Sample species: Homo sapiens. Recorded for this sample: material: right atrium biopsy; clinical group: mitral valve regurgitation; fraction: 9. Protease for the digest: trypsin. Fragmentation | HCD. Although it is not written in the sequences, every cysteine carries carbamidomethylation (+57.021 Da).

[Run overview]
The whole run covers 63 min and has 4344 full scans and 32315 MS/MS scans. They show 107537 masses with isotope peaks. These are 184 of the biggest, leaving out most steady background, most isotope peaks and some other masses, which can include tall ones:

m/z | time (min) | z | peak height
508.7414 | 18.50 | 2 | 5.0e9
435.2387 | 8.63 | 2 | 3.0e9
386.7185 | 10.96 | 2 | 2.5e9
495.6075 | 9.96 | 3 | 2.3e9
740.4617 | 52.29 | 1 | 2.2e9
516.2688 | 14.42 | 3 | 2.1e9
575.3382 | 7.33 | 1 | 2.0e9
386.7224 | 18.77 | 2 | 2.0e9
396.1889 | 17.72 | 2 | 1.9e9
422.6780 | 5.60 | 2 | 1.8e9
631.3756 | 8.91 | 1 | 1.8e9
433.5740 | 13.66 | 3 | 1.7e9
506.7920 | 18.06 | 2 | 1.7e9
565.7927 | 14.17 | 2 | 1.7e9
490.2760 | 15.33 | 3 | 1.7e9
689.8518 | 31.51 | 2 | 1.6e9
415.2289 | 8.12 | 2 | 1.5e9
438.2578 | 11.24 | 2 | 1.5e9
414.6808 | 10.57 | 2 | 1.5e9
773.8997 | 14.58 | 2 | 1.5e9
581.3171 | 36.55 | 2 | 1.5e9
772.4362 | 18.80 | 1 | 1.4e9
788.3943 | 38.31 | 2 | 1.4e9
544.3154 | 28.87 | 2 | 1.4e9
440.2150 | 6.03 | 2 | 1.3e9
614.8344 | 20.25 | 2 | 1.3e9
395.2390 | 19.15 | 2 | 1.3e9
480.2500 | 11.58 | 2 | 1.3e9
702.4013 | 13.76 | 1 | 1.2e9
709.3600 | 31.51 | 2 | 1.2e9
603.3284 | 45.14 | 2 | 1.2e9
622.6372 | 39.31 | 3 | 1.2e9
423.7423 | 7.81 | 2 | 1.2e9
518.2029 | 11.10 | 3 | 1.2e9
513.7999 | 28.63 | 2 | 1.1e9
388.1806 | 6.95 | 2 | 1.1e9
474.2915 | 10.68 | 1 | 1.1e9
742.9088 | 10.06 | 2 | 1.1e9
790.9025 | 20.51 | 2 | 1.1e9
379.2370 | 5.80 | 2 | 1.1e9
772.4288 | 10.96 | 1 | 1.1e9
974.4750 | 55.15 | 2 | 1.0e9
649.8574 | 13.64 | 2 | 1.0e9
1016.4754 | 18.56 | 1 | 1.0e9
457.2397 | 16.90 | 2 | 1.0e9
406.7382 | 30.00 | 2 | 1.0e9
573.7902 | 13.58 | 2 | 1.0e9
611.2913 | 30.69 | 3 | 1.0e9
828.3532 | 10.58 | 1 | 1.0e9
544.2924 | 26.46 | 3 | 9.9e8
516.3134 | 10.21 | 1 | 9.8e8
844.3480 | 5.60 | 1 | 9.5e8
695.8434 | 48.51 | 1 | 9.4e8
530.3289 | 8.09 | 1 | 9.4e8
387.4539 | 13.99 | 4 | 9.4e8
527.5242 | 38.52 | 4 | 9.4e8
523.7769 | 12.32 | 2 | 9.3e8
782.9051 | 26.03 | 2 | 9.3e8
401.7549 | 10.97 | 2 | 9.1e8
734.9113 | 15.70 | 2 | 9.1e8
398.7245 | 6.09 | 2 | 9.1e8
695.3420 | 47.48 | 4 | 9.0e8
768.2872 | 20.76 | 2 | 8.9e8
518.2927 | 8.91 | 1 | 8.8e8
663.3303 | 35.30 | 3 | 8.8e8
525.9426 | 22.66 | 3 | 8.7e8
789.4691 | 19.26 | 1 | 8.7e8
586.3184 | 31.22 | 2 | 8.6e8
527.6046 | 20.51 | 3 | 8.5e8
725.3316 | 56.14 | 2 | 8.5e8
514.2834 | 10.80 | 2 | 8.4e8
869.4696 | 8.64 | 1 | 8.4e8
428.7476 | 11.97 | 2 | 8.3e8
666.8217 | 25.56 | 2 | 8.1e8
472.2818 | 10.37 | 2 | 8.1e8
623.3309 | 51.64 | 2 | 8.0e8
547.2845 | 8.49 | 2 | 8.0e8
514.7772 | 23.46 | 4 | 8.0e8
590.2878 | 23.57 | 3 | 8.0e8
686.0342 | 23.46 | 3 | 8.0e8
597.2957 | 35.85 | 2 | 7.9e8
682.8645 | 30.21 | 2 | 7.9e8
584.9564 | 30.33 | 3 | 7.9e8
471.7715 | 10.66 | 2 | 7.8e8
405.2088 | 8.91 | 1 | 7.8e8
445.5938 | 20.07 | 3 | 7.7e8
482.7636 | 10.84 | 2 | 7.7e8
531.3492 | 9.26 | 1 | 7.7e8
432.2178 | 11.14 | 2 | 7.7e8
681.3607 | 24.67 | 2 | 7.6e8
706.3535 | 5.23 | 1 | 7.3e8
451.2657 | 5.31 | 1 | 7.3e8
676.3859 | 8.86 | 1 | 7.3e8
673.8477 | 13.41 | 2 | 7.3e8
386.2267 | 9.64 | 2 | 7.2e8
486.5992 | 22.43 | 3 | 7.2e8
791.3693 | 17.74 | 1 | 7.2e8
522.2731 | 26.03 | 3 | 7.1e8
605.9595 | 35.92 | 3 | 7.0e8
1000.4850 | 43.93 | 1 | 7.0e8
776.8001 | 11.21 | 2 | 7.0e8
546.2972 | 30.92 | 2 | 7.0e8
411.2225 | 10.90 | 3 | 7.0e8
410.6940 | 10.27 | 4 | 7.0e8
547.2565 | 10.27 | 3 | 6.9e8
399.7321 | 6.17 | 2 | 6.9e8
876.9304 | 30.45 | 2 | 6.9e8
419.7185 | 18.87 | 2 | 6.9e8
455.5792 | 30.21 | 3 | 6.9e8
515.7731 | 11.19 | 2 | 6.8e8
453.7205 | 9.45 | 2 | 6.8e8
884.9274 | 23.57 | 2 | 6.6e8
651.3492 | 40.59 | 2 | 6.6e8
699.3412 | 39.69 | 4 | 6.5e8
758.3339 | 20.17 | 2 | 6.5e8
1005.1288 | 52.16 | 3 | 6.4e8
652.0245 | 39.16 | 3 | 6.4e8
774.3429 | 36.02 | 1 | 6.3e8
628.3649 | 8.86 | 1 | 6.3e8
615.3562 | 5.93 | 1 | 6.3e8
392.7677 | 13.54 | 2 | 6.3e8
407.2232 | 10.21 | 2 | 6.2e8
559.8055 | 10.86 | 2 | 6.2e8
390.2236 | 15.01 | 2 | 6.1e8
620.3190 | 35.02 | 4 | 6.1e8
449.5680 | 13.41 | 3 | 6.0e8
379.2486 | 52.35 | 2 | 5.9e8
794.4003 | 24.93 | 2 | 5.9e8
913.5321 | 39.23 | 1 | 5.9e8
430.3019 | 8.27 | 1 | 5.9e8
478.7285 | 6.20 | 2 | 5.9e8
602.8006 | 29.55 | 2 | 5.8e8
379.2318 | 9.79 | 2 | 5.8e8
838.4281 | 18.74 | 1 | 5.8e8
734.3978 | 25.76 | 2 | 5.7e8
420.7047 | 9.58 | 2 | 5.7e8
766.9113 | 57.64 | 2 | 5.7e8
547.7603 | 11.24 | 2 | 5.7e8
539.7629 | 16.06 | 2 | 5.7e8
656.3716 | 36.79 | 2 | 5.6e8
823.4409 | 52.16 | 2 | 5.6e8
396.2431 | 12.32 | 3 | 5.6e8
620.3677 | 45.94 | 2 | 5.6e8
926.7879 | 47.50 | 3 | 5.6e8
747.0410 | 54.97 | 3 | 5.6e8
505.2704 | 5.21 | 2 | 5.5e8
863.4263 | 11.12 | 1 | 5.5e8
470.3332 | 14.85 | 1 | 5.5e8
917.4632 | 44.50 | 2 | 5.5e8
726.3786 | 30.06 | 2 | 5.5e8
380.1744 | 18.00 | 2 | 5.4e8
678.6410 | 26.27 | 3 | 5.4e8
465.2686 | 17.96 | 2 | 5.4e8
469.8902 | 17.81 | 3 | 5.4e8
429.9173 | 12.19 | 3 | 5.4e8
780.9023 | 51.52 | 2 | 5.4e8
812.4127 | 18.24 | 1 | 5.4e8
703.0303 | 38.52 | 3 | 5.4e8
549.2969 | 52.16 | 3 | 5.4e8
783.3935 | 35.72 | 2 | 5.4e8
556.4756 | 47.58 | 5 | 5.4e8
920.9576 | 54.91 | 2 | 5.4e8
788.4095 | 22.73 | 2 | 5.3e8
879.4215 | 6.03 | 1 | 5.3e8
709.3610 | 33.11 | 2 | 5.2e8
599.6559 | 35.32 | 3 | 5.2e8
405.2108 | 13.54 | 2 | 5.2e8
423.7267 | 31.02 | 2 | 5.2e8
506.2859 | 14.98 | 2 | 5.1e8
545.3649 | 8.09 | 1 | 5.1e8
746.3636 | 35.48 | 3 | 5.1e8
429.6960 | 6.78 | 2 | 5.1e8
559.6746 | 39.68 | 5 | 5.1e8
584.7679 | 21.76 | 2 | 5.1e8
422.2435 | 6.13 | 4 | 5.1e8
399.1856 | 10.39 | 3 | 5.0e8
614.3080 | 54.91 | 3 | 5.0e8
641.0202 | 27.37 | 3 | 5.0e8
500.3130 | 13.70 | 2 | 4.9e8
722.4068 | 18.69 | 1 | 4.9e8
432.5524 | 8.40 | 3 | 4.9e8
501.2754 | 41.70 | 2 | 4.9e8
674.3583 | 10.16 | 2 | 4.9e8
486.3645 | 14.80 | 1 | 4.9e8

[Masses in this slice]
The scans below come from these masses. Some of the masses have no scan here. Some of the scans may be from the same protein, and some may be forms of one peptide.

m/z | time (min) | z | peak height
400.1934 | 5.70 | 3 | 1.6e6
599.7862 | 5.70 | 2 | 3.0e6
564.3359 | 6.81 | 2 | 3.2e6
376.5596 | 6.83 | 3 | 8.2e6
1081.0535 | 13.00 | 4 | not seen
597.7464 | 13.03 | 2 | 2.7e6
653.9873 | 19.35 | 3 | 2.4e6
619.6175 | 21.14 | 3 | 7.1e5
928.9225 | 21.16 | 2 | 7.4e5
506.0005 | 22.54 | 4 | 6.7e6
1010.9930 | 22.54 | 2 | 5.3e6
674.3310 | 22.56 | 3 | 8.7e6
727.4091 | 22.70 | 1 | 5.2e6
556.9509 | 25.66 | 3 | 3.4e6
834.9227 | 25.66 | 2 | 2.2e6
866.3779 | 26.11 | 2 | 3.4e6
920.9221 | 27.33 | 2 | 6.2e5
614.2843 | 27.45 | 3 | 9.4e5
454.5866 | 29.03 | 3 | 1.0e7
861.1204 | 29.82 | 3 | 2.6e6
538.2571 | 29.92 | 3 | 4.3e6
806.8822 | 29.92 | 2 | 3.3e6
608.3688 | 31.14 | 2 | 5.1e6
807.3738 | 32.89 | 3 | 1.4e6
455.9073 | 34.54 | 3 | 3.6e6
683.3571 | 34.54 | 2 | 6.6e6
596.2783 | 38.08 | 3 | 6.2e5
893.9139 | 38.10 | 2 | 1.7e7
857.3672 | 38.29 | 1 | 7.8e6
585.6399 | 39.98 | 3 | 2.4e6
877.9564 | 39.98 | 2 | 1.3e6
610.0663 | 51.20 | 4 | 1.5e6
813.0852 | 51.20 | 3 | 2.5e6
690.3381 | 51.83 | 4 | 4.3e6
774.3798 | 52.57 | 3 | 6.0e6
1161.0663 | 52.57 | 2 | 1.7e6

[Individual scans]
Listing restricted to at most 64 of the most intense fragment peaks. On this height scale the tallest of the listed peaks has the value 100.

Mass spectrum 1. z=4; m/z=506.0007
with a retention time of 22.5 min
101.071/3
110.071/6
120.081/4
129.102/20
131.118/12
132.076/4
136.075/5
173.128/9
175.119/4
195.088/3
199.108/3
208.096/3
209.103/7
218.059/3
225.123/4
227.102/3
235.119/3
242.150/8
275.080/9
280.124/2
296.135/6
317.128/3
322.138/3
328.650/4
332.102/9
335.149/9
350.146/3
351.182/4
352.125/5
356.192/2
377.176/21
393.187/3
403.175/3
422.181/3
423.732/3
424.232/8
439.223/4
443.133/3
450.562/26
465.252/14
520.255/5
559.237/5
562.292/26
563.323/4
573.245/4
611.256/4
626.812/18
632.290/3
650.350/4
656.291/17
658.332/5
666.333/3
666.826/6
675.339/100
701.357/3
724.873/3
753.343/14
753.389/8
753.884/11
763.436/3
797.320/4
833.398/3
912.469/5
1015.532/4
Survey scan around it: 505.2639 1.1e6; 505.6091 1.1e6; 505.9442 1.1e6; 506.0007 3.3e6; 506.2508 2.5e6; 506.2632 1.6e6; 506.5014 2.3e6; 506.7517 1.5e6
Call: LQNCGVPEGHPVRLECR, 99%
Protein: Myopalladin (MYPN, Q86TC9)
Peak labels:
m/z 675.339: y11²⁺
m/z 450.562: y11³⁺
m/z 562.292: y9²⁺
m/z 626.812: y10²⁺
m/z 465.252: y7²⁺
m/z 753.884: y13²⁺ M+1
m/z 275.080: internal NC
m/z 335.149: y2
m/z 332.102: internal NCG
m/z 753.389: y13²⁺
m/z 242.150: b2
m/z 110.071: imm(H)
m/z 666.826: y11-NH3²⁺
m/z 912.469: y7-NH3
m/z 225.123: b2-NH3
m/z 175.119: y1
m/z 573.245: b5
m/z 833.398: y14²⁺
m/z 195.088: internal GH
m/z 235.119: internal HP
m/z 227.102: internal PE
m/z 317.128: internal CGV
m/z 724.873: y12²⁺
m/z 199.108: internal PE-CO
m/z 666.333: y11-H2O²⁺
m/z 101.071: imm(Q)
m/z 218.059: internal CG
m/z 356.192: b3
Probably co-isolated: SIKGYTLPPHCSR (3+), giving y3 422.181, y4 559.237, b6 650.350, y5 656.291, y6 753.343, b7 763.436

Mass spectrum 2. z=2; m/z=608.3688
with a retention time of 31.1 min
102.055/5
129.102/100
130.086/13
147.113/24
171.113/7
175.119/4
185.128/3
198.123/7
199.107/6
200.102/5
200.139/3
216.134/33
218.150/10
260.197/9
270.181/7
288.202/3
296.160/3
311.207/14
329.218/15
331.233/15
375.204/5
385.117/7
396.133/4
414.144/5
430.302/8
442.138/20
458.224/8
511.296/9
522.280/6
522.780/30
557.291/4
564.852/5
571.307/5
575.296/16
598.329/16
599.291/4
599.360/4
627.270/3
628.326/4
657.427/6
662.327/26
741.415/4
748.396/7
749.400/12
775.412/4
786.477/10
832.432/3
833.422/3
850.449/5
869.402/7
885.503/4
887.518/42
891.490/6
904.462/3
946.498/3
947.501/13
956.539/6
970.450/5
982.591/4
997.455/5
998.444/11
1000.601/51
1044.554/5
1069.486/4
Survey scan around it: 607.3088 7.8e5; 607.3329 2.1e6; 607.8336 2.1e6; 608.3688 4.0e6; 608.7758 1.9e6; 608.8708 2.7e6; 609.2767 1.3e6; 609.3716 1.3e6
Call: SKLTENLVALK, 99%
Protein: Cyclin-dependent kinase 18 (CDK18, Q07002) (or a close relative)
Peak labels:
m/z 129.102: y1-H2O
m/z 1000.601: y9
m/z 887.518: y8
m/z 216.134: b2
m/z 147.113: y1
m/z 329.218: b3
m/z 331.233: y3
m/z 311.207: b3-H2O
m/z 130.086: y1-NH3
m/z 786.477: y7
m/z 260.197: y2
m/z 458.224: internal LTEN
m/z 430.302: y4
m/z 198.123: b2-H2O
m/z 657.427: y6
m/z 199.107: b2-NH3
m/z 956.539: b9
m/z 564.852: y10²⁺
m/z 102.055: imm(E)
m/z 885.503: b8
m/z 982.591: y9-H2O
m/z 599.360: p-H2O²⁺

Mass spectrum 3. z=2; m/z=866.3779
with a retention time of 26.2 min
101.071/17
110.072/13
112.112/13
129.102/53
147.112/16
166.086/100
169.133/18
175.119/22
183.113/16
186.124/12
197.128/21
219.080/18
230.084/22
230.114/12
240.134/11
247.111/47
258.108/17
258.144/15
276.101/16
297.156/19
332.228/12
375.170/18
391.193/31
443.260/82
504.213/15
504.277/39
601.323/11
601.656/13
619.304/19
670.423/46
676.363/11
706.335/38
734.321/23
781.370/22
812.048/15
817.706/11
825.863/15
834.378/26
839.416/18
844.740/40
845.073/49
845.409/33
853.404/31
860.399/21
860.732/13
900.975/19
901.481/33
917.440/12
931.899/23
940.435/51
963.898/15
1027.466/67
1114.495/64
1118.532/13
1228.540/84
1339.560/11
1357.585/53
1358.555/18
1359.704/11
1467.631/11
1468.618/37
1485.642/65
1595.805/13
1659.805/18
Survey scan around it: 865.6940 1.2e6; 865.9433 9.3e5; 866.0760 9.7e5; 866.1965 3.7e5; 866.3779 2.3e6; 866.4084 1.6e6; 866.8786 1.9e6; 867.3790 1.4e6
Call: VM(ox)QENSSSFSDLSER, 99%
Protein: Myopalladin (MYPN, Q86TC9)
Peak labels:
m/z 1228.540: y11
m/z 1027.466: y9
m/z 1485.642: y13
m/z 1114.495: y10
m/z 1357.585: y12
m/z 940.435: y8
m/z 247.111: b2
m/z 504.277: y4
m/z 706.335: y6
m/z 1468.618: y13-NH3
m/z 853.404: y7
m/z 391.193: y3
m/z 834.378: p-CH4SO²⁺
m/z 734.321: y13-H2O²⁺
m/z 175.119: y1
m/z 619.304: y5
m/z 375.170: b3
m/z 101.071: imm(Q)
m/z 258.108: internal QE
m/z 183.113: b2-CH4SO
m/z 276.101: internal M(ox)Q
m/z 504.213: b4
m/z 230.114: internal QE-CO
m/z 1467.631: y13-H2O

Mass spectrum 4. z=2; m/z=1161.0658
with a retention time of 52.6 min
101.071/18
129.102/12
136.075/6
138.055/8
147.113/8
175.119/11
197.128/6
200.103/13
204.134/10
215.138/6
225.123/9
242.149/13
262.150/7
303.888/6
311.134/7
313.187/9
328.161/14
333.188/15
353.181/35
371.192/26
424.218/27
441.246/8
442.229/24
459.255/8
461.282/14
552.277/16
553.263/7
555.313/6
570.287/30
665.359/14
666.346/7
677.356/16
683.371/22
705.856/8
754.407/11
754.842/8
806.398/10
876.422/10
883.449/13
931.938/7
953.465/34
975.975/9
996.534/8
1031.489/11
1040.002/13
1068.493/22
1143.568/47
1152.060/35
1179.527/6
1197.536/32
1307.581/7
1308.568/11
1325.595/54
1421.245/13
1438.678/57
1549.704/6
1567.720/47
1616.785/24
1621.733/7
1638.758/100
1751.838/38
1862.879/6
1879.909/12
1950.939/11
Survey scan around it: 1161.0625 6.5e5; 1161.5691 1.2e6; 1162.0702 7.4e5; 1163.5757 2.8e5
Call: ELQAQIAELQEDFESEKASR, 99%
Protein: Myosin-10 (MYH10, P35580)
Peak labels:
m/z 1638.758: y14
m/z 1438.678: y12
m/z 1325.595: y11
m/z 1567.720: y13
m/z 1751.838: y15
m/z 353.181: b3-H2O
m/z 1152.060: p-H2O²⁺
m/z 953.465: y8
m/z 1197.536: y10
m/z 570.287: b5
m/z 424.218: b4-H2O
m/z 371.192: b3
m/z 442.229: b4
m/z 1068.493: y9
m/z 683.371: b6
m/z 101.071: imm(Q)
m/z 677.356: y6
m/z 552.277: b5-H2O
m/z 333.188: y3
m/z 461.282: y4
m/z 328.161: internal QAQ
m/z 665.359: b6-H2O
m/z 883.449: b8
m/z 1040.002: y18²⁺
m/z 242.149: internal LQ
m/z 200.103: internal QA
m/z 1879.909: y16
m/z 754.407: b7
m/z 1950.939: y17
m/z 1308.568: y11-NH3
m/z 1031.489: y18-NH3²⁺
m/z 175.119: y1
m/z 876.422: y15²⁺
m/z 806.398: y7
m/z 313.187: internal LQA
m/z 975.975: y17²⁺
m/z 225.123: b2-H2O
m/z 441.246: internal LQAQ
m/z 996.534: b9
m/z 666.346: b6-NH3
m/z 553.263: b5-NH3
m/z 931.938: y16-NH3²⁺
m/z 1307.581: y11-H2O
m/z 1621.733: y14-NH3
m/z 262.150: y2
m/z 215.138: a2
m/z 1862.879: y16-NH3
m/z 1179.527: y10-H2O
m/z 1549.704: y13-H2O

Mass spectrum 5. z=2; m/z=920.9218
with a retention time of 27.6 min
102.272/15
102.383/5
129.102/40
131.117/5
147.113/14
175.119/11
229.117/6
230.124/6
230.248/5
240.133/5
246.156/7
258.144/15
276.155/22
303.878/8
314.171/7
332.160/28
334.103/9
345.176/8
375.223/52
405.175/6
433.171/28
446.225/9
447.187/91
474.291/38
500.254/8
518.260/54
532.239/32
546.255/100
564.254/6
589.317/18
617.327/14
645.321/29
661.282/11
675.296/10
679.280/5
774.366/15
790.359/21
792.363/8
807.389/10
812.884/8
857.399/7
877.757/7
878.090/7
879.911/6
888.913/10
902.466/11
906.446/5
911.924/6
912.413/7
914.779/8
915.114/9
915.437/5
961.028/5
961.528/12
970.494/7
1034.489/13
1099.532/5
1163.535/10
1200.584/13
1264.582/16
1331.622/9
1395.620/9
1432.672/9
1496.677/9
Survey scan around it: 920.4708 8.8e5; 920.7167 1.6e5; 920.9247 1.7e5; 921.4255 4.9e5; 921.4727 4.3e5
Call: TDKTMTELEIDM(ox)NQR, 99%
Protein: Ubiquitin carboxyl-terminal hydrolase 5 (USP5, P45974)
Peak labels:
m/z 1264.582: y10
m/z 1034.489: y8
m/z 1200.584: y10-CH4SO
m/z 661.282: b6-NH3
m/z 175.119: y1
m/z 1163.535: y9
m/z 446.225: b4
m/z 1395.620: y11
m/z 1496.677: y12
m/z 1432.672: y12-CH4SO
m/z 1331.622: y11-CH4SO
m/z 500.254: y4-CH4SO
m/z 345.176: b3
m/z 792.363: y6
m/z 812.884: y13²⁺
m/z 912.413: p-NH3²⁺
m/z 970.494: y8-CH4SO
m/z 564.254: y4
m/z 911.924: p-H2O²⁺
m/z 1099.532: y9-CH4SO
m/z 679.280: y5

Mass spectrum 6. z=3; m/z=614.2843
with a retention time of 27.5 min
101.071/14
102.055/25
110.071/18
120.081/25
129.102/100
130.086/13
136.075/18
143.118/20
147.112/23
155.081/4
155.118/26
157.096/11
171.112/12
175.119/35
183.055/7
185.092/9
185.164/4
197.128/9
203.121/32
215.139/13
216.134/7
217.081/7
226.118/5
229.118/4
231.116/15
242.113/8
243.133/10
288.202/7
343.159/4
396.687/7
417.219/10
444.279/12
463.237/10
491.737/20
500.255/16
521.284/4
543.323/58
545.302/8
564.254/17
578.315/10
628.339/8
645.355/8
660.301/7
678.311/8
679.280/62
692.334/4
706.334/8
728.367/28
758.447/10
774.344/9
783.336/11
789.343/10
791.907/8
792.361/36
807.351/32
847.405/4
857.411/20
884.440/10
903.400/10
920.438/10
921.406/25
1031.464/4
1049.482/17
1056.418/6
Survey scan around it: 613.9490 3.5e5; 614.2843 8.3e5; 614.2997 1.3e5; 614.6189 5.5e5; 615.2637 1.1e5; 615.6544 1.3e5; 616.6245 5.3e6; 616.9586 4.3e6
The same neutral mass as scan 5, at another charge and at about the same time. Recurring here: scan 5's y1, y4, y5 and y6.
Call: TDKTMTELEIDM(ox)NQR, 99%
Protein: Ubiquitin carboxyl-terminal hydrolase 5 (USP5, P45974)
Peak labels:
m/z 679.280: y5
m/z 792.361: y6
m/z 175.119: y1
m/z 807.351: b7
m/z 728.367: y6-CH4SO
m/z 102.055: imm(E)
m/z 921.406: y7
m/z 857.411: y7-CH4SO
m/z 1049.482: b9
m/z 564.254: y4
m/z 500.255: y4-CH4SO
m/z 101.071: imm(Q)
m/z 789.343: b7-H2O
m/z 920.438: b8
m/z 417.219: y3
m/z 678.311: b6
m/z 217.081: b2
m/z 660.301: b6-H2O
m/z 396.687: y6²⁺
m/z 1031.464: b9-H2O

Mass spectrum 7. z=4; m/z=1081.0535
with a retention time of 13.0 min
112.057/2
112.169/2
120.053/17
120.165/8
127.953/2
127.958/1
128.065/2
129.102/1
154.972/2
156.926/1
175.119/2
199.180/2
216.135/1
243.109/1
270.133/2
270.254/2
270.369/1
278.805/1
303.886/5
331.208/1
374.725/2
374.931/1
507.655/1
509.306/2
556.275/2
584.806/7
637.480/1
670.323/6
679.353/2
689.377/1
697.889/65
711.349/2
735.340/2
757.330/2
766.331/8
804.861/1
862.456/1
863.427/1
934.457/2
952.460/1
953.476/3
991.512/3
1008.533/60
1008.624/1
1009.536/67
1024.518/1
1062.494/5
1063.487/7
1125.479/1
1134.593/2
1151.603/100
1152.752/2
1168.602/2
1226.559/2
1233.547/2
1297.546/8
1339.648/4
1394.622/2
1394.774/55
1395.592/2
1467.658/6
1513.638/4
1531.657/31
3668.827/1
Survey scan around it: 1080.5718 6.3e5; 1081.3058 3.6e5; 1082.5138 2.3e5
Call: unknown

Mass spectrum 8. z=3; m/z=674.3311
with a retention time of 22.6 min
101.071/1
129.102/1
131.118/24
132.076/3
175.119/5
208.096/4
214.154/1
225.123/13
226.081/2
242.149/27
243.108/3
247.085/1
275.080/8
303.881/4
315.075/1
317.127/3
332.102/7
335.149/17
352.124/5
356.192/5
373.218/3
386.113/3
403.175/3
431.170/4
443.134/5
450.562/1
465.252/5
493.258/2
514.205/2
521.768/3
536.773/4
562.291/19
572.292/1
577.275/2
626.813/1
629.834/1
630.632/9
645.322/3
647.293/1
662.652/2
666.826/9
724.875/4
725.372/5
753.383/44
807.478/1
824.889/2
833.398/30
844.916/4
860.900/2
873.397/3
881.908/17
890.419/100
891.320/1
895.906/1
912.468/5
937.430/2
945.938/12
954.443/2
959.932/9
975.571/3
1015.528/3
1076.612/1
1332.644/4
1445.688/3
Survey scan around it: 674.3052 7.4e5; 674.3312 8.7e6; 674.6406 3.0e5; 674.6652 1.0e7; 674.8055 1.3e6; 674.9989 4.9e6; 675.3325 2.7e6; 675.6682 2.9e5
Same neutral mass as scan 1, in a different charge state and at about the same time. The peaks in common include scan 1's y1, y2, y7²⁺, y9²⁺, y10²⁺, y12²⁺, y13²⁺ and y14²⁺.
Call: LQNCGVPEGHPVRLECR, 99%
Protein: Myopalladin (MYPN, Q86TC9)
Peak labels:
m/z 890.419: y15²⁺
m/z 753.383: y13²⁺
m/z 833.398: y14²⁺
m/z 242.149: b2
m/z 562.291: y9²⁺
m/z 335.149: y2
m/z 881.908: y15-NH3²⁺
m/z 225.123: b2-NH3
m/z 945.938: y16-NH3²⁺
m/z 666.826: y11-NH3²⁺
m/z 275.080: internal NC
m/z 332.102: internal NCG
m/z 725.372: y12²⁺ M+1
m/z 912.468: y7-NH3
m/z 175.119: y1
m/z 356.192: b3
m/z 465.252: y7²⁺
m/z 724.875: y12²⁺
m/z 431.170: internal NCGV
m/z 1332.644: y11-NH3
m/z 317.127: internal CGV
m/z 243.108: internal QN
m/z 824.889: y14-NH3²⁺
m/z 577.275: y4
m/z 954.443: y16²⁺
m/z 626.813: y10²⁺
m/z 214.154: a2
m/z 247.085: internal NC-CO
m/z 101.071: imm(Q)

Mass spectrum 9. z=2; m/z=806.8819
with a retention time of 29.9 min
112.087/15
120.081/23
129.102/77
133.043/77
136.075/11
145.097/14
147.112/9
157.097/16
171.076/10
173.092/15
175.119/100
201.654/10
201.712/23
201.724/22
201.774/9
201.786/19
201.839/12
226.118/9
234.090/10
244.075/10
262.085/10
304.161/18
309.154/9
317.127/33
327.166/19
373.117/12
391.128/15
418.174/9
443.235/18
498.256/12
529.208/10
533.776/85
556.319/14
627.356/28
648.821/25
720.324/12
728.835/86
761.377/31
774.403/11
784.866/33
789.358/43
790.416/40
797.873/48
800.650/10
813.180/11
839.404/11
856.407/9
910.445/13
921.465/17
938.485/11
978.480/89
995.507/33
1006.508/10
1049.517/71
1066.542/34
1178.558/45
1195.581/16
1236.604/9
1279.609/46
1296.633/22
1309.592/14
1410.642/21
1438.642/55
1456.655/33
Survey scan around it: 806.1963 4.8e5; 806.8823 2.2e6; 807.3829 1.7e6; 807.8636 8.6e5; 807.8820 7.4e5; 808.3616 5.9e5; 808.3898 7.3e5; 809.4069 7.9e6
Call: GVCTEAGMYALRER, 99%
Protein: 26S proteasome regulatory subunit 8 (PSMC5, P62195)
Peak labels:
m/z 175.119: y1
m/z 978.480: y8-NH3
m/z 728.835: y12²⁺
m/z 533.776: y9²⁺
m/z 129.102: a2
m/z 133.043: imm(C(cam))
m/z 1049.517: y9-NH3
m/z 1438.642: b13
m/z 797.873: p-H2O²⁺
m/z 1279.609: y11-NH3
m/z 1178.558: y10-NH3
m/z 790.416: y6-NH3
m/z 1066.542: y9
m/z 317.127: b3
m/z 995.507: y8
m/z 1456.655: y12
m/z 627.356: y5-NH3
m/z 648.821: y11²⁺
m/z 1296.633: y11
m/z 1410.642: a13
m/z 304.161: y2
m/z 443.235: y3-NH3
m/z 921.465: y7-NH3
m/z 157.097: b2
m/z 1195.581: y10
m/z 391.128: internal CTE
m/z 112.087: imm(R-NH3)
m/z 556.319: y4-NH3
m/z 1309.592: b12
m/z 720.324: y12-NH3²⁺
m/z 373.117: internal CTE-H2O
m/z 498.256: y8²⁺
m/z 938.485: y7
m/z 136.075: imm(Y)
m/z 234.090: internal CT-CO
m/z 529.208: b5-H2O
m/z 262.085: internal CT
m/z 244.075: internal CT-H2O
m/z 418.174: b4

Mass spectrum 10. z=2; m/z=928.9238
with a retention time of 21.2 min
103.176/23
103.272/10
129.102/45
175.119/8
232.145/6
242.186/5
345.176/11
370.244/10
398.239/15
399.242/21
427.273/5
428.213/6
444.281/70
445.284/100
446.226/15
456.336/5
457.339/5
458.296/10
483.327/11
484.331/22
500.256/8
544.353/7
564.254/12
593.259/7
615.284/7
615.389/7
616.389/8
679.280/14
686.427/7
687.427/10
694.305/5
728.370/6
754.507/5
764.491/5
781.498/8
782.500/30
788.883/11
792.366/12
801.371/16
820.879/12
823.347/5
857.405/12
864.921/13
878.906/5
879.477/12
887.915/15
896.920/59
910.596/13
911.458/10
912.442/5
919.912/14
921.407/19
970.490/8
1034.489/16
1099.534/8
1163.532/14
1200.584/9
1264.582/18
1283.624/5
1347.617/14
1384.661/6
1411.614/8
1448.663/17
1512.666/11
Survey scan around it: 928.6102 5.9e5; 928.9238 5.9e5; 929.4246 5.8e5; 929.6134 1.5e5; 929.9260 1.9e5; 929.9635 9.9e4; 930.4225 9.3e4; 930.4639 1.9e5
Compared with scan 6, the neutral mass is about 16.00 Da heavier. Shared peaks include scan 6's y1, y4, y5, y6 and y7. Shifted by that mass: that scan's b6 to 694.305, b7 to 823.347.
Call: TDKTM(ox)TELEIDM(ox)NQR, 99%
Protein: Ubiquitin carboxyl-terminal hydrolase 5 (USP5, P45974)
Peak labels:
m/z 896.920: p-CH4SO²⁺
m/z 921.407: y7
m/z 1264.582: y10
m/z 1448.663: y12-CH4SO
m/z 1034.489: y8
m/z 446.226: b4
m/z 919.912: p-H2O²⁺
m/z 1163.532: y9
m/z 1347.617: y11-CH4SO
m/z 679.280: y5
m/z 564.254: y4
m/z 857.405: y7-CH4SO
m/z 820.879: y13²⁺
m/z 792.366: y6
m/z 345.176: b3
m/z 788.883: y13-CH4SO²⁺
m/z 1512.666: y12
m/z 1200.584: y10-CH4SO
m/z 500.256: y4-CH4SO
m/z 970.490: y8-CH4SO
m/z 175.119: y1
m/z 1099.534: y9-CH4SO
m/z 1411.614: y11
m/z 615.284: y5-CH4SO
m/z 593.259: b5
m/z 728.370: y6-CH4SO
m/z 428.213: b4-H2O
m/z 823.347: b7
m/z 694.305: b6

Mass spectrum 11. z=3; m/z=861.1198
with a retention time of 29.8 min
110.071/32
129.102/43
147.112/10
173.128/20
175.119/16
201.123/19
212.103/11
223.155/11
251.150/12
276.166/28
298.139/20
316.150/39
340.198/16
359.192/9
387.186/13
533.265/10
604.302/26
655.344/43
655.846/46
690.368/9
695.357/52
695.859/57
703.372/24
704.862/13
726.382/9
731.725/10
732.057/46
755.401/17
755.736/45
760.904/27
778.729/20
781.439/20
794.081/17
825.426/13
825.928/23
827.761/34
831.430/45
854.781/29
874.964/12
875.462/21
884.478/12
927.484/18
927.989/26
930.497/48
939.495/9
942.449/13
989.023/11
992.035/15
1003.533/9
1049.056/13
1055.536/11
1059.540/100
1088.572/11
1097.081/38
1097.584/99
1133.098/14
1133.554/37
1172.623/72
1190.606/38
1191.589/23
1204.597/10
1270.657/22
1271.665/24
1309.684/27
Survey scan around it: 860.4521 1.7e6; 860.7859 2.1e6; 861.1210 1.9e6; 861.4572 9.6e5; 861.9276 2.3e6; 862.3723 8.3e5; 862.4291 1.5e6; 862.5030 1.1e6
Call: VTDAPNKSEISKHIEVQVAQETR at M+2, 99%
Protein: C-Jun-amino-terminal kinase-interacting protein 4 (SPAG9, O60271)
Peak labels:
m/z 1059.540: y9
m/z 1097.584: y19²⁺ M+1
m/z 1172.623: y10
m/z 695.859: b13-H2O²⁺ M+1
m/z 695.357: b13-H2O²⁺
m/z 930.497: y8
m/z 655.846: y11²⁺ M+1
m/z 755.736: y20³⁺ M+1
m/z 831.430: y7
m/z 655.344: y11²⁺
m/z 316.150: b3
m/z 1097.081: y19²⁺
m/z 110.071: imm(H)
m/z 854.781: p-NH3³⁺
m/z 276.166: y2
m/z 1309.684: y11
m/z 760.904: b14²⁺
m/z 604.302: y5
m/z 927.989: y16²⁺ M+1
m/z 703.372: y6
m/z 1271.665: b12 M+1
m/z 825.928: b15²⁺ M+1
m/z 1270.657: b12
m/z 875.462: y15-NH3²⁺
m/z 173.128: a2
m/z 298.139: b3-H2O
m/z 201.123: b2
m/z 927.484: y16²⁺
m/z 755.401: y20³⁺
m/z 175.119: y1
m/z 340.198: internal PNK
m/z 825.426: b15²⁺
m/z 387.186: b4
m/z 942.449: b9
m/z 251.150: internal HI
m/z 874.964: b16²⁺
m/z 1088.572: y19-NH3²⁺
m/z 1055.536: b10
m/z 212.103: internal PN
m/z 223.155: internal HI-CO
m/z 533.265: y4
m/z 359.192: a4
m/z 726.382: b7

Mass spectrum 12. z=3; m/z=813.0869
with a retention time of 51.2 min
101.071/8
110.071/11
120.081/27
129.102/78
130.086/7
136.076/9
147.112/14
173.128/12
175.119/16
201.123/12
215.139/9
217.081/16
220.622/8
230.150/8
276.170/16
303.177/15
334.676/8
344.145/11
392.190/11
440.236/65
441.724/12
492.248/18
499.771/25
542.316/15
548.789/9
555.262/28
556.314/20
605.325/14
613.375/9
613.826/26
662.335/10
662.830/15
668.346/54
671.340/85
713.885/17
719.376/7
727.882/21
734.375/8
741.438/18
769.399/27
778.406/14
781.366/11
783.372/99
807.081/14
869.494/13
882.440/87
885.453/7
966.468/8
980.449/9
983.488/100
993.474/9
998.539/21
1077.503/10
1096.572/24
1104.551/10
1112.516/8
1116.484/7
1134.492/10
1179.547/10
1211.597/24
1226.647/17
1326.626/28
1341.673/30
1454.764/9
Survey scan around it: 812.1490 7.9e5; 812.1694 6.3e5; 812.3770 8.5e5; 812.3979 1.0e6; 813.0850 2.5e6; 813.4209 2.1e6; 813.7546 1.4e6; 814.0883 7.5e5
Call: TKNRLQQELDDLTVDLDHQR, 99%
Protein: Myosin-10 (MYH10, P35580)
Peak labels:
m/z 983.488: y8
m/z 783.372: y6
m/z 882.440: y7
m/z 671.340: b11²⁺
m/z 440.236: y3
m/z 668.346: y5
m/z 1341.673: b11
m/z 1326.626: y11
m/z 555.262: y4
m/z 769.399: b13-H2O²⁺
m/z 613.826: b10²⁺
m/z 499.771: b8²⁺
m/z 1096.572: y9
m/z 1211.597: y10
m/z 998.539: b8
m/z 727.882: b12²⁺
m/z 556.314: b9²⁺
m/z 741.438: b6
m/z 492.248: y8²⁺
m/z 1226.647: b10
m/z 175.119: y1
m/z 303.177: y2
m/z 662.830: b11-NH3²⁺
m/z 807.081: p-H2O³⁺
m/z 778.406: b13²⁺
m/z 869.494: b7
m/z 173.128: internal TV-CO
m/z 201.123: internal TV
m/z 441.724: y7²⁺
m/z 110.071: imm(H)
m/z 344.145: internal LDD
m/z 392.190: y6²⁺
m/z 662.335: b11-H2O²⁺
m/z 1104.551: y18²⁺
m/z 613.375: b5
m/z 548.789: y9²⁺
m/z 215.139: internal LT
m/z 1454.764: b12
m/z 101.071: imm(Q)
m/z 220.622: y3²⁺
m/z 230.150: b2
m/z 966.468: y8-NH3
m/z 334.676: y5²⁺
m/z 885.453: b15²⁺

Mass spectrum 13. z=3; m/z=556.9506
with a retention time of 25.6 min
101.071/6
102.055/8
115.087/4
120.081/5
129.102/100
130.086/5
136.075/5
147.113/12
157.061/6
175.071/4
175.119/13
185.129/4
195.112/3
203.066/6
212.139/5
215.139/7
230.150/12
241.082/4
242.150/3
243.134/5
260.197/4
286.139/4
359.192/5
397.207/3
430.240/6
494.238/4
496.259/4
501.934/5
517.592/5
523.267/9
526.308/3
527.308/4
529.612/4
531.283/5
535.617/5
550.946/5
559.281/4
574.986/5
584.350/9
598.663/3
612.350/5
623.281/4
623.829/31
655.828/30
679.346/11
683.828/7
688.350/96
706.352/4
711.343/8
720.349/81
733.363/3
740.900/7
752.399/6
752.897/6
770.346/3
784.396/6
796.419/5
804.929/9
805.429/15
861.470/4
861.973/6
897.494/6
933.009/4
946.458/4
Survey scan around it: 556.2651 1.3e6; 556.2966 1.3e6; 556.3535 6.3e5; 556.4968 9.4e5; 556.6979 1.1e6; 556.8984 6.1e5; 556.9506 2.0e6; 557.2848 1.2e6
Call: TKEGVREVFEM(ox)ATR, 99%
Protein: Rho-related GTP-binding protein RhoC (RHOC, P08134)
Peak labels:
m/z 688.350: y12-CH4SO²⁺
m/z 720.349: y12²⁺
m/z 623.829: y11-CH4SO²⁺
m/z 655.828: y11²⁺
m/z 175.119: y1
m/z 230.150: b2
m/z 523.267: y13³⁺
m/z 102.055: imm(E)
m/z 711.343: y12-H2O²⁺
m/z 752.897: y13-CH4SO²⁺ M+1
m/z 784.396: y13²⁺
m/z 752.399: y13-CH4SO²⁺
m/z 430.240: y4-CH4SO
m/z 535.617: p-CH4SO³⁺
m/z 212.139: b2-H2O
m/z 120.081: imm(F)
m/z 359.192: b3
m/z 550.946: p-H2O³⁺
m/z 706.352: y6-CH4SO
m/z 623.281: y5
m/z 286.139: internal EGV
m/z 559.281: y5-CH4SO
m/z 494.238: y4
m/z 770.346: y6

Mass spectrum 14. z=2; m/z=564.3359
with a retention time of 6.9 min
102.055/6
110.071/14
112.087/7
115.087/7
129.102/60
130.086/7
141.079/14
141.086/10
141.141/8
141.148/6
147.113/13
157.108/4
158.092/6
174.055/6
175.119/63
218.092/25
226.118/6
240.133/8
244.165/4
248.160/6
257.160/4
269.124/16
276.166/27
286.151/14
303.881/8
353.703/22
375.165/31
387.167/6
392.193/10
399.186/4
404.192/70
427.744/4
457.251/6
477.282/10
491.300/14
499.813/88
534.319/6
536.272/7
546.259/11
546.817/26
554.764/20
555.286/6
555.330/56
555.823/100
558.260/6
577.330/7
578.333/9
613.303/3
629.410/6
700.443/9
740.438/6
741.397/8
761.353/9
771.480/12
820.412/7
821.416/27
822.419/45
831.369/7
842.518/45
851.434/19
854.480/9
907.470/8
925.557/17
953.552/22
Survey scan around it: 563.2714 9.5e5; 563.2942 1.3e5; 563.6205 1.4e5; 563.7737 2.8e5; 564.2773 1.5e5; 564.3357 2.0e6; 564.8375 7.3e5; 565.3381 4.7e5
Call: ERAAANKLVR, 99%
Protein: Myosin-10 (MYH10, P35580)
Peak labels:
m/z 555.823: p-NH3²⁺
m/z 499.813: y9²⁺
m/z 175.119: y1
m/z 555.330: p-H2O²⁺
m/z 842.518: y8
m/z 953.552: b9
m/z 925.557: a9
m/z 269.124: b2-NH3
m/z 286.151: b2
m/z 491.300: y9-NH3²⁺
m/z 771.480: y7
m/z 477.282: b9²⁺
m/z 854.480: b8
m/z 700.443: y6
m/z 741.397: b7
m/z 112.087: imm(R-NH3)
m/z 102.055: a1
m/z 158.092: y1-NH3
m/z 629.410: y5
m/z 427.744: b8²⁺
m/z 257.160: y2-NH3
m/z 157.108: y1-H2O
m/z 613.303: b6

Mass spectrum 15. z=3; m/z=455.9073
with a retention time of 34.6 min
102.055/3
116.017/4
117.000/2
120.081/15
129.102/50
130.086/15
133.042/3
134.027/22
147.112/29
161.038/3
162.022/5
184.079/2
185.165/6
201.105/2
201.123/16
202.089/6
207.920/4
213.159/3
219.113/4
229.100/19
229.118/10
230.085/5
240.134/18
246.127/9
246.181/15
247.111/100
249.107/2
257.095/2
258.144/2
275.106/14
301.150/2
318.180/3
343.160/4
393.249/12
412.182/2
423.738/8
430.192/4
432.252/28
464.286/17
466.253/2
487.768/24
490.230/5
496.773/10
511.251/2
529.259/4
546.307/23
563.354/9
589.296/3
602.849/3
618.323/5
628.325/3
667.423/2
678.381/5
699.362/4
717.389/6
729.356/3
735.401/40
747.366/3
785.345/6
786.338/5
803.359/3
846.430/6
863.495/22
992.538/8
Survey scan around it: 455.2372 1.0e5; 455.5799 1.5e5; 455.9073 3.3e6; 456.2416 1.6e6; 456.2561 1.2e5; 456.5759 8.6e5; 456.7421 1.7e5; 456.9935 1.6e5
Call: MVLATGDDLGFVK, 85%
Protein: Echinoderm microtubule-associated protein-like 5 (EML5, Q05BV3)
Peak labels:
m/z 129.102: y1-H2O
m/z 147.112: y1
m/z 120.081: imm(F)
m/z 130.086: y1-NH3
m/z 246.181: y2
m/z 393.249: y3
m/z 563.354: y5
m/z 785.345: b8-H2O
m/z 678.381: y6
m/z 803.359: b8

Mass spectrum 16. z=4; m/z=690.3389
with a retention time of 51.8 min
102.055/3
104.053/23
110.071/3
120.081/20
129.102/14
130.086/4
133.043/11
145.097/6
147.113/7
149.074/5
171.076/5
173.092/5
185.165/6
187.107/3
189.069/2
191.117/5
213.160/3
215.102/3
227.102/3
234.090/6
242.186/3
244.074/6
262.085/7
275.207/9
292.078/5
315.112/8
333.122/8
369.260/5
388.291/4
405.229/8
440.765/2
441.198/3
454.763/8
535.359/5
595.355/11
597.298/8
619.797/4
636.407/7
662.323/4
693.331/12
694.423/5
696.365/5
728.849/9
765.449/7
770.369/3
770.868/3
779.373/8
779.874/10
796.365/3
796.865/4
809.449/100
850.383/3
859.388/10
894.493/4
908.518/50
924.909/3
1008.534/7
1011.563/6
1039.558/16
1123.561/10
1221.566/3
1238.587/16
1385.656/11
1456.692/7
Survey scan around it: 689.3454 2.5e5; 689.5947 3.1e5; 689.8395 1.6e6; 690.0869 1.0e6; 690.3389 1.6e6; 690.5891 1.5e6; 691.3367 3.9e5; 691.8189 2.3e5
Call: none found

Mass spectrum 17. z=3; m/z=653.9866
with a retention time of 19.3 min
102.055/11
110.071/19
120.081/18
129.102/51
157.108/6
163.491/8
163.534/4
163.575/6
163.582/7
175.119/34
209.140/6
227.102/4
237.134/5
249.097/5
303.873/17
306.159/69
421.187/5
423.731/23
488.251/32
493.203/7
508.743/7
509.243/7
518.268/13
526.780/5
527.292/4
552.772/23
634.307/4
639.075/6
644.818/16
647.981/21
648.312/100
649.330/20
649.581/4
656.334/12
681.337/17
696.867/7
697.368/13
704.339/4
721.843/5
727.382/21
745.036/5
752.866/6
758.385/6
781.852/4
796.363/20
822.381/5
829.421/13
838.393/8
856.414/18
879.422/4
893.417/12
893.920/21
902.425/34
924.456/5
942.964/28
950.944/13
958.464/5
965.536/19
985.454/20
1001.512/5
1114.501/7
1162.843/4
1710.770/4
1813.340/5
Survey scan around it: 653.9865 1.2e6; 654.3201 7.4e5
Call: RQLEEAEEEATRANASR, 99%
Protein: Myosin-10 (MYH10, P35580)
Peak labels:
m/z 648.312: p-NH3³⁺
m/z 175.119: y1
m/z 902.425: y16²⁺
m/z 488.251: y9²⁺
m/z 423.731: y8²⁺
m/z 552.772: y10²⁺
m/z 647.981: p-H2O³⁺
m/z 893.920: y16-NH3²⁺
m/z 985.454: b8
m/z 856.414: b7
m/z 829.421: y8-NH3
m/z 518.268: y5
m/z 893.417: b16²⁺
m/z 656.334: b5
m/z 102.055: imm(E)
m/z 838.393: y15²⁺
m/z 1114.501: b9
m/z 157.108: y1-H2O
m/z 758.385: y7-NH3
m/z 958.464: y9-NH3
m/z 721.843: b12²⁺
m/z 781.852: y14²⁺
m/z 527.292: b4

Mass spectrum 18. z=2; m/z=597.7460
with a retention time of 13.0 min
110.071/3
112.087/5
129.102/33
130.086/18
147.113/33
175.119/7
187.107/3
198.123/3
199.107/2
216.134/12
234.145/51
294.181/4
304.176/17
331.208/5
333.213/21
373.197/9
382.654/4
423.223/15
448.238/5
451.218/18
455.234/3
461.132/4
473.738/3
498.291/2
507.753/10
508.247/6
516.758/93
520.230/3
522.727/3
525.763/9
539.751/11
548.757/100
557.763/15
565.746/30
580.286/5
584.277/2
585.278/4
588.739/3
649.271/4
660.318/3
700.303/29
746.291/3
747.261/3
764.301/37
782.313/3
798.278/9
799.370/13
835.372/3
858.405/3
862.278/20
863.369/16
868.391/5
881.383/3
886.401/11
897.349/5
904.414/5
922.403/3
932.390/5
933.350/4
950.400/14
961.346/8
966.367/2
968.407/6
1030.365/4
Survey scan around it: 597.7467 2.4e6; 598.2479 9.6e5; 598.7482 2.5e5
Call: RFS(ph)M(ox)EDVSK, 99%
Protein: Cyclin-dependent kinase 18 (CDK18, Q07002)
Peak labels:
m/z 548.757: p-H3PO4²⁺
m/z 234.145: y2
m/z 764.301: b6-H3PO4
m/z 129.102: y1-H2O
m/z 147.113: y1
m/z 565.746: p-CH4SO²⁺
m/z 333.213: y3
m/z 862.278: b6
m/z 130.086: y1-NH3
m/z 304.176: b2
m/z 863.369: b7-H3PO4
m/z 950.400: b8-H3PO4
m/z 216.134: y2-H2O
m/z 373.197: b3-H3PO4
m/z 798.278: b6-CH4SO
m/z 961.346: b7
m/z 448.238: y4
m/z 897.349: b7-CH4SO
m/z 112.087: imm(R-NH3)
m/z 382.654: b6-H3PO4²⁺
m/z 933.350: a7
m/z 649.271: b5-H3PO4
m/z 1030.365: b8-H2O
m/z 187.107: internal VS
m/z 660.318: y6-CH4SO
m/z 588.739: p-H2O²⁺
m/z 520.230: b4-H3PO4

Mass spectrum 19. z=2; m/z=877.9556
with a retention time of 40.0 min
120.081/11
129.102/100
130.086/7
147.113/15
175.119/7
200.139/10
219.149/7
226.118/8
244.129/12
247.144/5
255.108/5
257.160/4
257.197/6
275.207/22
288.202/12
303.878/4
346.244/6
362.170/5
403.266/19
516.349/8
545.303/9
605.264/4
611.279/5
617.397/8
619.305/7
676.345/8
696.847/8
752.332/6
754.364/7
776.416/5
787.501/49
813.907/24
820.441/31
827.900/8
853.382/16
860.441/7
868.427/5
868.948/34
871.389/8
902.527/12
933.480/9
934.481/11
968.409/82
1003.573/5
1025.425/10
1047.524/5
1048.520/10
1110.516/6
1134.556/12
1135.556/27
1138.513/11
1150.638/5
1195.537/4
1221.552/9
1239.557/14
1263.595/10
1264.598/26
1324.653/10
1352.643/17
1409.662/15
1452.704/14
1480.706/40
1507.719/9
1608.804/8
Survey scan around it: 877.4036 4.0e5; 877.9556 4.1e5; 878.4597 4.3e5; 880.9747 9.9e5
Call: DREGFFTN(deam)GLTLGAKK, 99%
Protein: Profilin-2 (PFN2, P35080)
Peak labels:
m/z 129.102: y1-H2O
m/z 968.409: b8
m/z 787.501: y8
m/z 1480.706: b14
m/z 868.948: p-H2O²⁺
m/z 820.441: y15²⁺
m/z 275.207: y2
m/z 403.266: y4
m/z 1352.643: b12
m/z 853.382: b7
m/z 147.113: y1
m/z 1409.662: b13
m/z 1452.704: a14
m/z 1239.557: b11
m/z 902.527: y9
m/z 120.081: imm(F)
m/z 1138.513: b10
m/z 200.139: internal AK
m/z 1324.653: a12
m/z 1025.425: b9
m/z 1221.552: b11-H2O
m/z 516.349: y5
m/z 1608.804: b15
m/z 617.397: y6
m/z 130.086: y1-NH3
m/z 346.244: y3
m/z 257.197: y2-H2O
m/z 1110.516: a10
m/z 752.332: b6
m/z 1003.573: y10
m/z 1150.638: y11
m/z 611.279: b11-H2O²⁺
m/z 255.108: b2-NH3
m/z 257.160: internal GAK
m/z 605.264: b5

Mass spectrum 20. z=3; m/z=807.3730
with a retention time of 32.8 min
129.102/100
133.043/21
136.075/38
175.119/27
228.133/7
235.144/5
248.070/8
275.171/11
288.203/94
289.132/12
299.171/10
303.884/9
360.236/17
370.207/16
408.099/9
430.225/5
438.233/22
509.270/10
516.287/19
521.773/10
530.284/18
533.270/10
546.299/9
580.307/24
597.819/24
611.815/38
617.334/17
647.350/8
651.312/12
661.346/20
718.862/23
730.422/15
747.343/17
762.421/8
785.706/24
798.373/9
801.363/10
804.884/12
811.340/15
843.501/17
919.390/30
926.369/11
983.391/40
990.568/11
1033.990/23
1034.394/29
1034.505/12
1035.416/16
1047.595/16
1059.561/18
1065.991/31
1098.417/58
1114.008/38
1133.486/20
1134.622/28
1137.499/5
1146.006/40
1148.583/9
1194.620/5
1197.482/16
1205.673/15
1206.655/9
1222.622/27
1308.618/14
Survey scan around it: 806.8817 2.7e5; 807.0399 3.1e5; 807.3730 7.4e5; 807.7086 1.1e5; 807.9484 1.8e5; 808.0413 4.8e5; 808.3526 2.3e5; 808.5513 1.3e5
Call: KCSVIRDSLYVDGDCTM(ox)DIR at M+1, 99%
Protein: Profilin-2 (PFN2, P35080)
Peak labels:
m/z 288.203: y2
m/z 1098.417: y9
m/z 1146.006: y19²⁺
m/z 983.391: y8
m/z 136.075: imm(Y)
m/z 611.815: b10²⁺
m/z 1114.008: y19-CH4SO²⁺
m/z 1065.991: y18²⁺
m/z 919.390: y8-CH4SO
m/z 175.119: y1
m/z 1222.622: b10
m/z 785.706: p-CH4SO³⁺
m/z 1033.990: y18-CH4SO²⁺
m/z 718.862: b12²⁺
m/z 133.043: imm(C(cam))
m/z 1133.486: y10-CH4SO
m/z 661.346: b11²⁺
m/z 530.284: b9²⁺
m/z 1059.561: b9
m/z 747.343: y6-CH4SO
m/z 1197.482: y10
m/z 811.340: y6
m/z 651.312: y5
m/z 804.884: b14²⁺
m/z 289.132: b2
m/z 926.369: y7
m/z 801.363: p-NH3³⁺
m/z 521.773: b9-NH3²⁺
m/z 248.070: internal CS
m/z 430.225: b7²⁺
m/z 1137.499: y19-NH3²⁺
m/z 1194.620: a10

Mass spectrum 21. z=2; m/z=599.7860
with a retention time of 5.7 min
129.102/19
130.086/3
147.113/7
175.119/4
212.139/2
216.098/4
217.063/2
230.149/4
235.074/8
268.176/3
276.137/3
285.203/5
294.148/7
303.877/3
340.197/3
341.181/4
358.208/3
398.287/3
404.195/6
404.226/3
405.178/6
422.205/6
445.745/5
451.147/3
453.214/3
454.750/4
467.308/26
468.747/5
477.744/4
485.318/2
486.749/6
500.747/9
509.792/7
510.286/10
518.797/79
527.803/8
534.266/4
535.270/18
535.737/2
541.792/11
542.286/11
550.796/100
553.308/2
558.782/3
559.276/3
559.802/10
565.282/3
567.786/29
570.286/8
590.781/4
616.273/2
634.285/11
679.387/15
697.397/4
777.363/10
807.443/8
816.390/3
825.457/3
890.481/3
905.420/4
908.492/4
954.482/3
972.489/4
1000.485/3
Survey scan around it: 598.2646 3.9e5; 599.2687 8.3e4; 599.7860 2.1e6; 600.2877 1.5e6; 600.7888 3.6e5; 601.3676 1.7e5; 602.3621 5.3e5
Call: KRLS(ph)PDQM(ox)K, 99%
Protein: Myopalladin (MYPN, Q86TC9)
Peak labels:
m/z 550.796: p-H3PO4²⁺
m/z 567.786: p-CH4SO²⁺
m/z 467.308: b4-H3PO4
m/z 129.102: y1-H2O
m/z 679.387: b6-H3PO4
m/z 634.285: y5
m/z 777.363: b6
m/z 807.443: b7-H3PO4
m/z 570.286: y5-CH4SO
m/z 147.113: y1
m/z 294.148: y2
m/z 422.205: y3
m/z 486.749: y8-H3PO4²⁺
m/z 404.195: y3-H2O
m/z 405.178: y3-NH3
m/z 285.203: b2
m/z 905.420: b7
m/z 590.781: p-H2O²⁺
m/z 972.489: y8-H3PO4
m/z 477.744: b8-H3PO4²⁺
m/z 230.149: y2-CH4SO
m/z 358.208: y3-CH4SO
m/z 130.086: y1-NH3
m/z 404.226: b7-H3PO4²⁺
m/z 565.282: b4
m/z 268.176: b2-NH3
m/z 954.482: b8-H3PO4
m/z 398.287: b3
m/z 276.137: y2-H2O
m/z 816.390: y7-H3PO4
m/z 340.197: b6-H3PO4²⁺
m/z 453.214: b7²⁺
m/z 535.737: y8²⁺
m/z 616.273: y5-H2O

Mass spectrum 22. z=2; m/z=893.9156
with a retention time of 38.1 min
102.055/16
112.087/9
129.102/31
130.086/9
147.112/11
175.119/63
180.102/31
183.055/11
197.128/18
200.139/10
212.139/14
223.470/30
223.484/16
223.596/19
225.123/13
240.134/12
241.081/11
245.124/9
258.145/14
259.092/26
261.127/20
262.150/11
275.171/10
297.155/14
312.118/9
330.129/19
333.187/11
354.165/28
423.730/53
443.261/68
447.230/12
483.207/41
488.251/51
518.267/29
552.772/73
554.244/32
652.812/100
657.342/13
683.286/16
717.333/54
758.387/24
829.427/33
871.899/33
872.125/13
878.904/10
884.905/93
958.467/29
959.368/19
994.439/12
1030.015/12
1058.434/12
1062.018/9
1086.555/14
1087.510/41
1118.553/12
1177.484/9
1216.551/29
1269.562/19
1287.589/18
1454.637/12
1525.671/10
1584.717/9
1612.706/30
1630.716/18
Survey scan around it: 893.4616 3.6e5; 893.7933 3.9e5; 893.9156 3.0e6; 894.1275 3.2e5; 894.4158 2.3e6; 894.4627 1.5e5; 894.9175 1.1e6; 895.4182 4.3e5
Against scan 17, the neutral mass is about 173.12 Da lighter. The peaks in common include scan 17's y1, y5, y8²⁺, y9²⁺ and y10²⁺. Shifted by that mass: scan 17's b4 to 354.165 (b3 here), b5 to 483.207 (b4 here), b7 to 683.286 (b6 here).
Call: (pyro)-QLEEAEEEATRANASR, 99%
Protein: Myosin-10 (MYH10, P35580)
Peak labels:
m/z 652.812: y12²⁺
m/z 884.905: p-H2O²⁺
m/z 552.772: y10²⁺
m/z 175.119: y1
m/z 717.333: y13²⁺
m/z 423.730: y8²⁺
m/z 488.251: y9²⁺
m/z 483.207: b4
m/z 1087.510: y10-NH3
m/z 829.427: y8-NH3
m/z 554.244: b5
m/z 1612.706: b15
m/z 518.267: y5
m/z 1216.551: y11-NH3
m/z 958.467: y9-NH3
m/z 354.165: b3
m/z 259.092: internal EE
m/z 758.387: y7-NH3
m/z 1269.562: b11
m/z 330.129: internal EEA
m/z 1287.589: y12-NH3
m/z 197.128: a2
m/z 683.286: b6
m/z 102.055: imm(E)
m/z 657.342: y6-NH3
m/z 225.123: b2
m/z 447.230: y4
m/z 1454.637: b13
m/z 333.187: y3
m/z 241.081: internal EE-H2O
m/z 262.150: y2
m/z 1525.671: b14
m/z 245.124: y2-NH3
m/z 312.118: internal EEA-H2O
m/z 112.087: imm(R-NH3)
m/z 1584.717: a15

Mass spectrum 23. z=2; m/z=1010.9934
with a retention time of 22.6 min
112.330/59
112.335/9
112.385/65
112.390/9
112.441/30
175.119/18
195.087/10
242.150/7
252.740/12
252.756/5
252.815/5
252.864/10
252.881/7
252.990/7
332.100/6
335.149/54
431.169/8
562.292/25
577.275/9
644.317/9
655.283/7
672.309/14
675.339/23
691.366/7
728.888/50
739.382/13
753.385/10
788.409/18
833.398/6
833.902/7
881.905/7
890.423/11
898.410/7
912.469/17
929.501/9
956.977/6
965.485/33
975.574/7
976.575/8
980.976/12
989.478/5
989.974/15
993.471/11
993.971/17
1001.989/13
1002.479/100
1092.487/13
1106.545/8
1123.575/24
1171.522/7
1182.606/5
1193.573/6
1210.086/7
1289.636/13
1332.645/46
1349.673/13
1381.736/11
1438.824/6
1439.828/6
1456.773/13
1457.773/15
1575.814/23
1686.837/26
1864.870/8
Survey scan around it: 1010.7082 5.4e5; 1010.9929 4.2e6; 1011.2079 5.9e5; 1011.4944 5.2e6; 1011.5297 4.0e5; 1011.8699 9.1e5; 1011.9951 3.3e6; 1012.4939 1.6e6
The same neutral mass as scan 8, at another charge and at about the same time. The peaks in common include scan 8's b2, y1, y2, y4, y9²⁺, y13²⁺, y14²⁺ and y15²⁺.
Call: LQNCGVPEGHPVRLECR, 99%
Protein: Myopalladin (MYPN, Q86TC9)
Peak labels:
m/z 1002.479: p-NH3²⁺
m/z 335.149: y2
m/z 1332.645: y11-NH3
m/z 1686.837: b15
m/z 562.292: y9²⁺
m/z 1123.575: y9
m/z 675.339: y11²⁺
m/z 175.119: y1
m/z 912.469: y7-NH3
m/z 672.309: b6
m/z 1001.989: p-H2O²⁺
m/z 1092.487: b10
m/z 1349.673: y11
m/z 890.423: y15²⁺
m/z 195.087: internal GH
m/z 753.385: y13²⁺
m/z 577.275: y4
m/z 929.501: y7
m/z 644.317: a6
m/z 431.169: internal NCGV
m/z 1106.545: y9-NH3
m/z 833.902: y14²⁺ M+1
m/z 242.150: b2
m/z 655.283: b6-NH3
m/z 881.905: y15-NH3²⁺
m/z 1171.522: b11-H2O
m/z 898.410: b8
m/z 833.398: y14²⁺
m/z 332.100: internal NCG

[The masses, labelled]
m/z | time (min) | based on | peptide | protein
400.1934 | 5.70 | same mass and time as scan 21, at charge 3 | KRLS(ph)PDQM(ox)K | MYPN
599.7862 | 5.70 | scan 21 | KRLS(ph)PDQM(ox)K | MYPN
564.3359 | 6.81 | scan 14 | ERAAANKLVR | MYH10
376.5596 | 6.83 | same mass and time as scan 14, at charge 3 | ERAAANKLVR | MYH10
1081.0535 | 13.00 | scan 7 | no label | -
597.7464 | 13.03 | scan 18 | RFS(ph)M(ox)EDVSK | CDK18
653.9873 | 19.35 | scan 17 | RQLEEAEEEATRANASR | MYH10
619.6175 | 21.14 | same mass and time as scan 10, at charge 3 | TDKTM(ox)TELEIDM(ox)NQR | USP5
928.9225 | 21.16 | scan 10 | TDKTM(ox)TELEIDM(ox)NQR | USP5
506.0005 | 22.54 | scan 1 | LQNCGVPEGHPVRLECR | MYPN
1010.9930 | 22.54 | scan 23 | LQNCGVPEGHPVRLECR | MYPN
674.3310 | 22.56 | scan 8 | LQNCGVPEGHPVRLECR | MYPN
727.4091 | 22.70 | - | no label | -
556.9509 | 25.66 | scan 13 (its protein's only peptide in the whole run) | TKEGVREVFEM(ox)ATR | RHOC (rests on one peptide)
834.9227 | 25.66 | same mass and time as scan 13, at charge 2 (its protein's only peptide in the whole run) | TKEGVREVFEM(ox)ATR | RHOC (rests on one peptide)
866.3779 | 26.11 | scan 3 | VM(ox)QENSSSFSDLSER | MYPN
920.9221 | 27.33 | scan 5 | TDKTMTELEIDM(ox)NQR | USP5
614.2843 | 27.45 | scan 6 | TDKTMTELEIDM(ox)NQR | USP5
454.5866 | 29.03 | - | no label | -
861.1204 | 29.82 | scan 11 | VTDAPNKSEISKHIEVQVAQETR at M+2 | SPAG9
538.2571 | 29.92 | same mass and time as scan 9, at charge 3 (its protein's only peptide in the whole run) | GVCTEAGMYALRER | PSMC5 (rests on one peptide)
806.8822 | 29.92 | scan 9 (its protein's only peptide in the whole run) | GVCTEAGMYALRER | PSMC5 (rests on one peptide)
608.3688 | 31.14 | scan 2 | SKLTENLVALK | CDK18 (or a close relative)
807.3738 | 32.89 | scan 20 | KCSVIRDSLYVDGDCTM(ox)DIR at M+1 | PFN2
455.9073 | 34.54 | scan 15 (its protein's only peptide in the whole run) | MVLATGDDLGFVK | EML5 (rests on one peptide)
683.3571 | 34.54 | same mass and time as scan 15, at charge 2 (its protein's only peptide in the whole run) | MVLATGDDLGFVK | EML5 (rests on one peptide)
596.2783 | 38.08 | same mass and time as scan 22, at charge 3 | (pyro)-QLEEAEEEATRANASR | MYH10
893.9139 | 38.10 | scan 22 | (pyro)-QLEEAEEEATRANASR | MYH10
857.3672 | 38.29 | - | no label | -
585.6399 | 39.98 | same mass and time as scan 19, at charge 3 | DREGFFTN(deam)GLTLGAKK | PFN2
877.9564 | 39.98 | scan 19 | DREGFFTN(deam)GLTLGAKK | PFN2
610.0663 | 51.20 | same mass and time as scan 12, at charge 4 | TKNRLQQELDDLTVDLDHQR | MYH10
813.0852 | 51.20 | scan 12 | TKNRLQQELDDLTVDLDHQR | MYH10
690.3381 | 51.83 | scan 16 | no label | -
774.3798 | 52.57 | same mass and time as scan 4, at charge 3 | ELQAQIAELQEDFESEKASR | MYH10
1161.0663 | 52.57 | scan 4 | ELQAQIAELQEDFESEKASR | MYH10

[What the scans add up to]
- Scans 1, 3, 8, 21 and 23: 3 peptides of Myopalladin (MYPN, Q86TC9). These scans cover residues 98-106, 191-205 and 1178-1194 of its 1320 residues.
- Scans 2 and 18: 2 peptides of Cyclin-dependent kinase 18 (CDK18, Q07002). These scans cover residues 87-95 and 163-173 of its 474 residues. 1 of the peptides could also come from a close relative.
- Scans 4, 12, 14, 17 and 22: 5 peptides of Myosin-10 (MYH10, P35580). These scans cover residues 1115-1134, 1421-1440, 1836-1845 and 1884-1900 of its 1976 residues.
- Scans 19 and 20: 2 peptides of Profilin-2 (PFN2, P35080). These scans cover residues 55-89 of its 140 residues.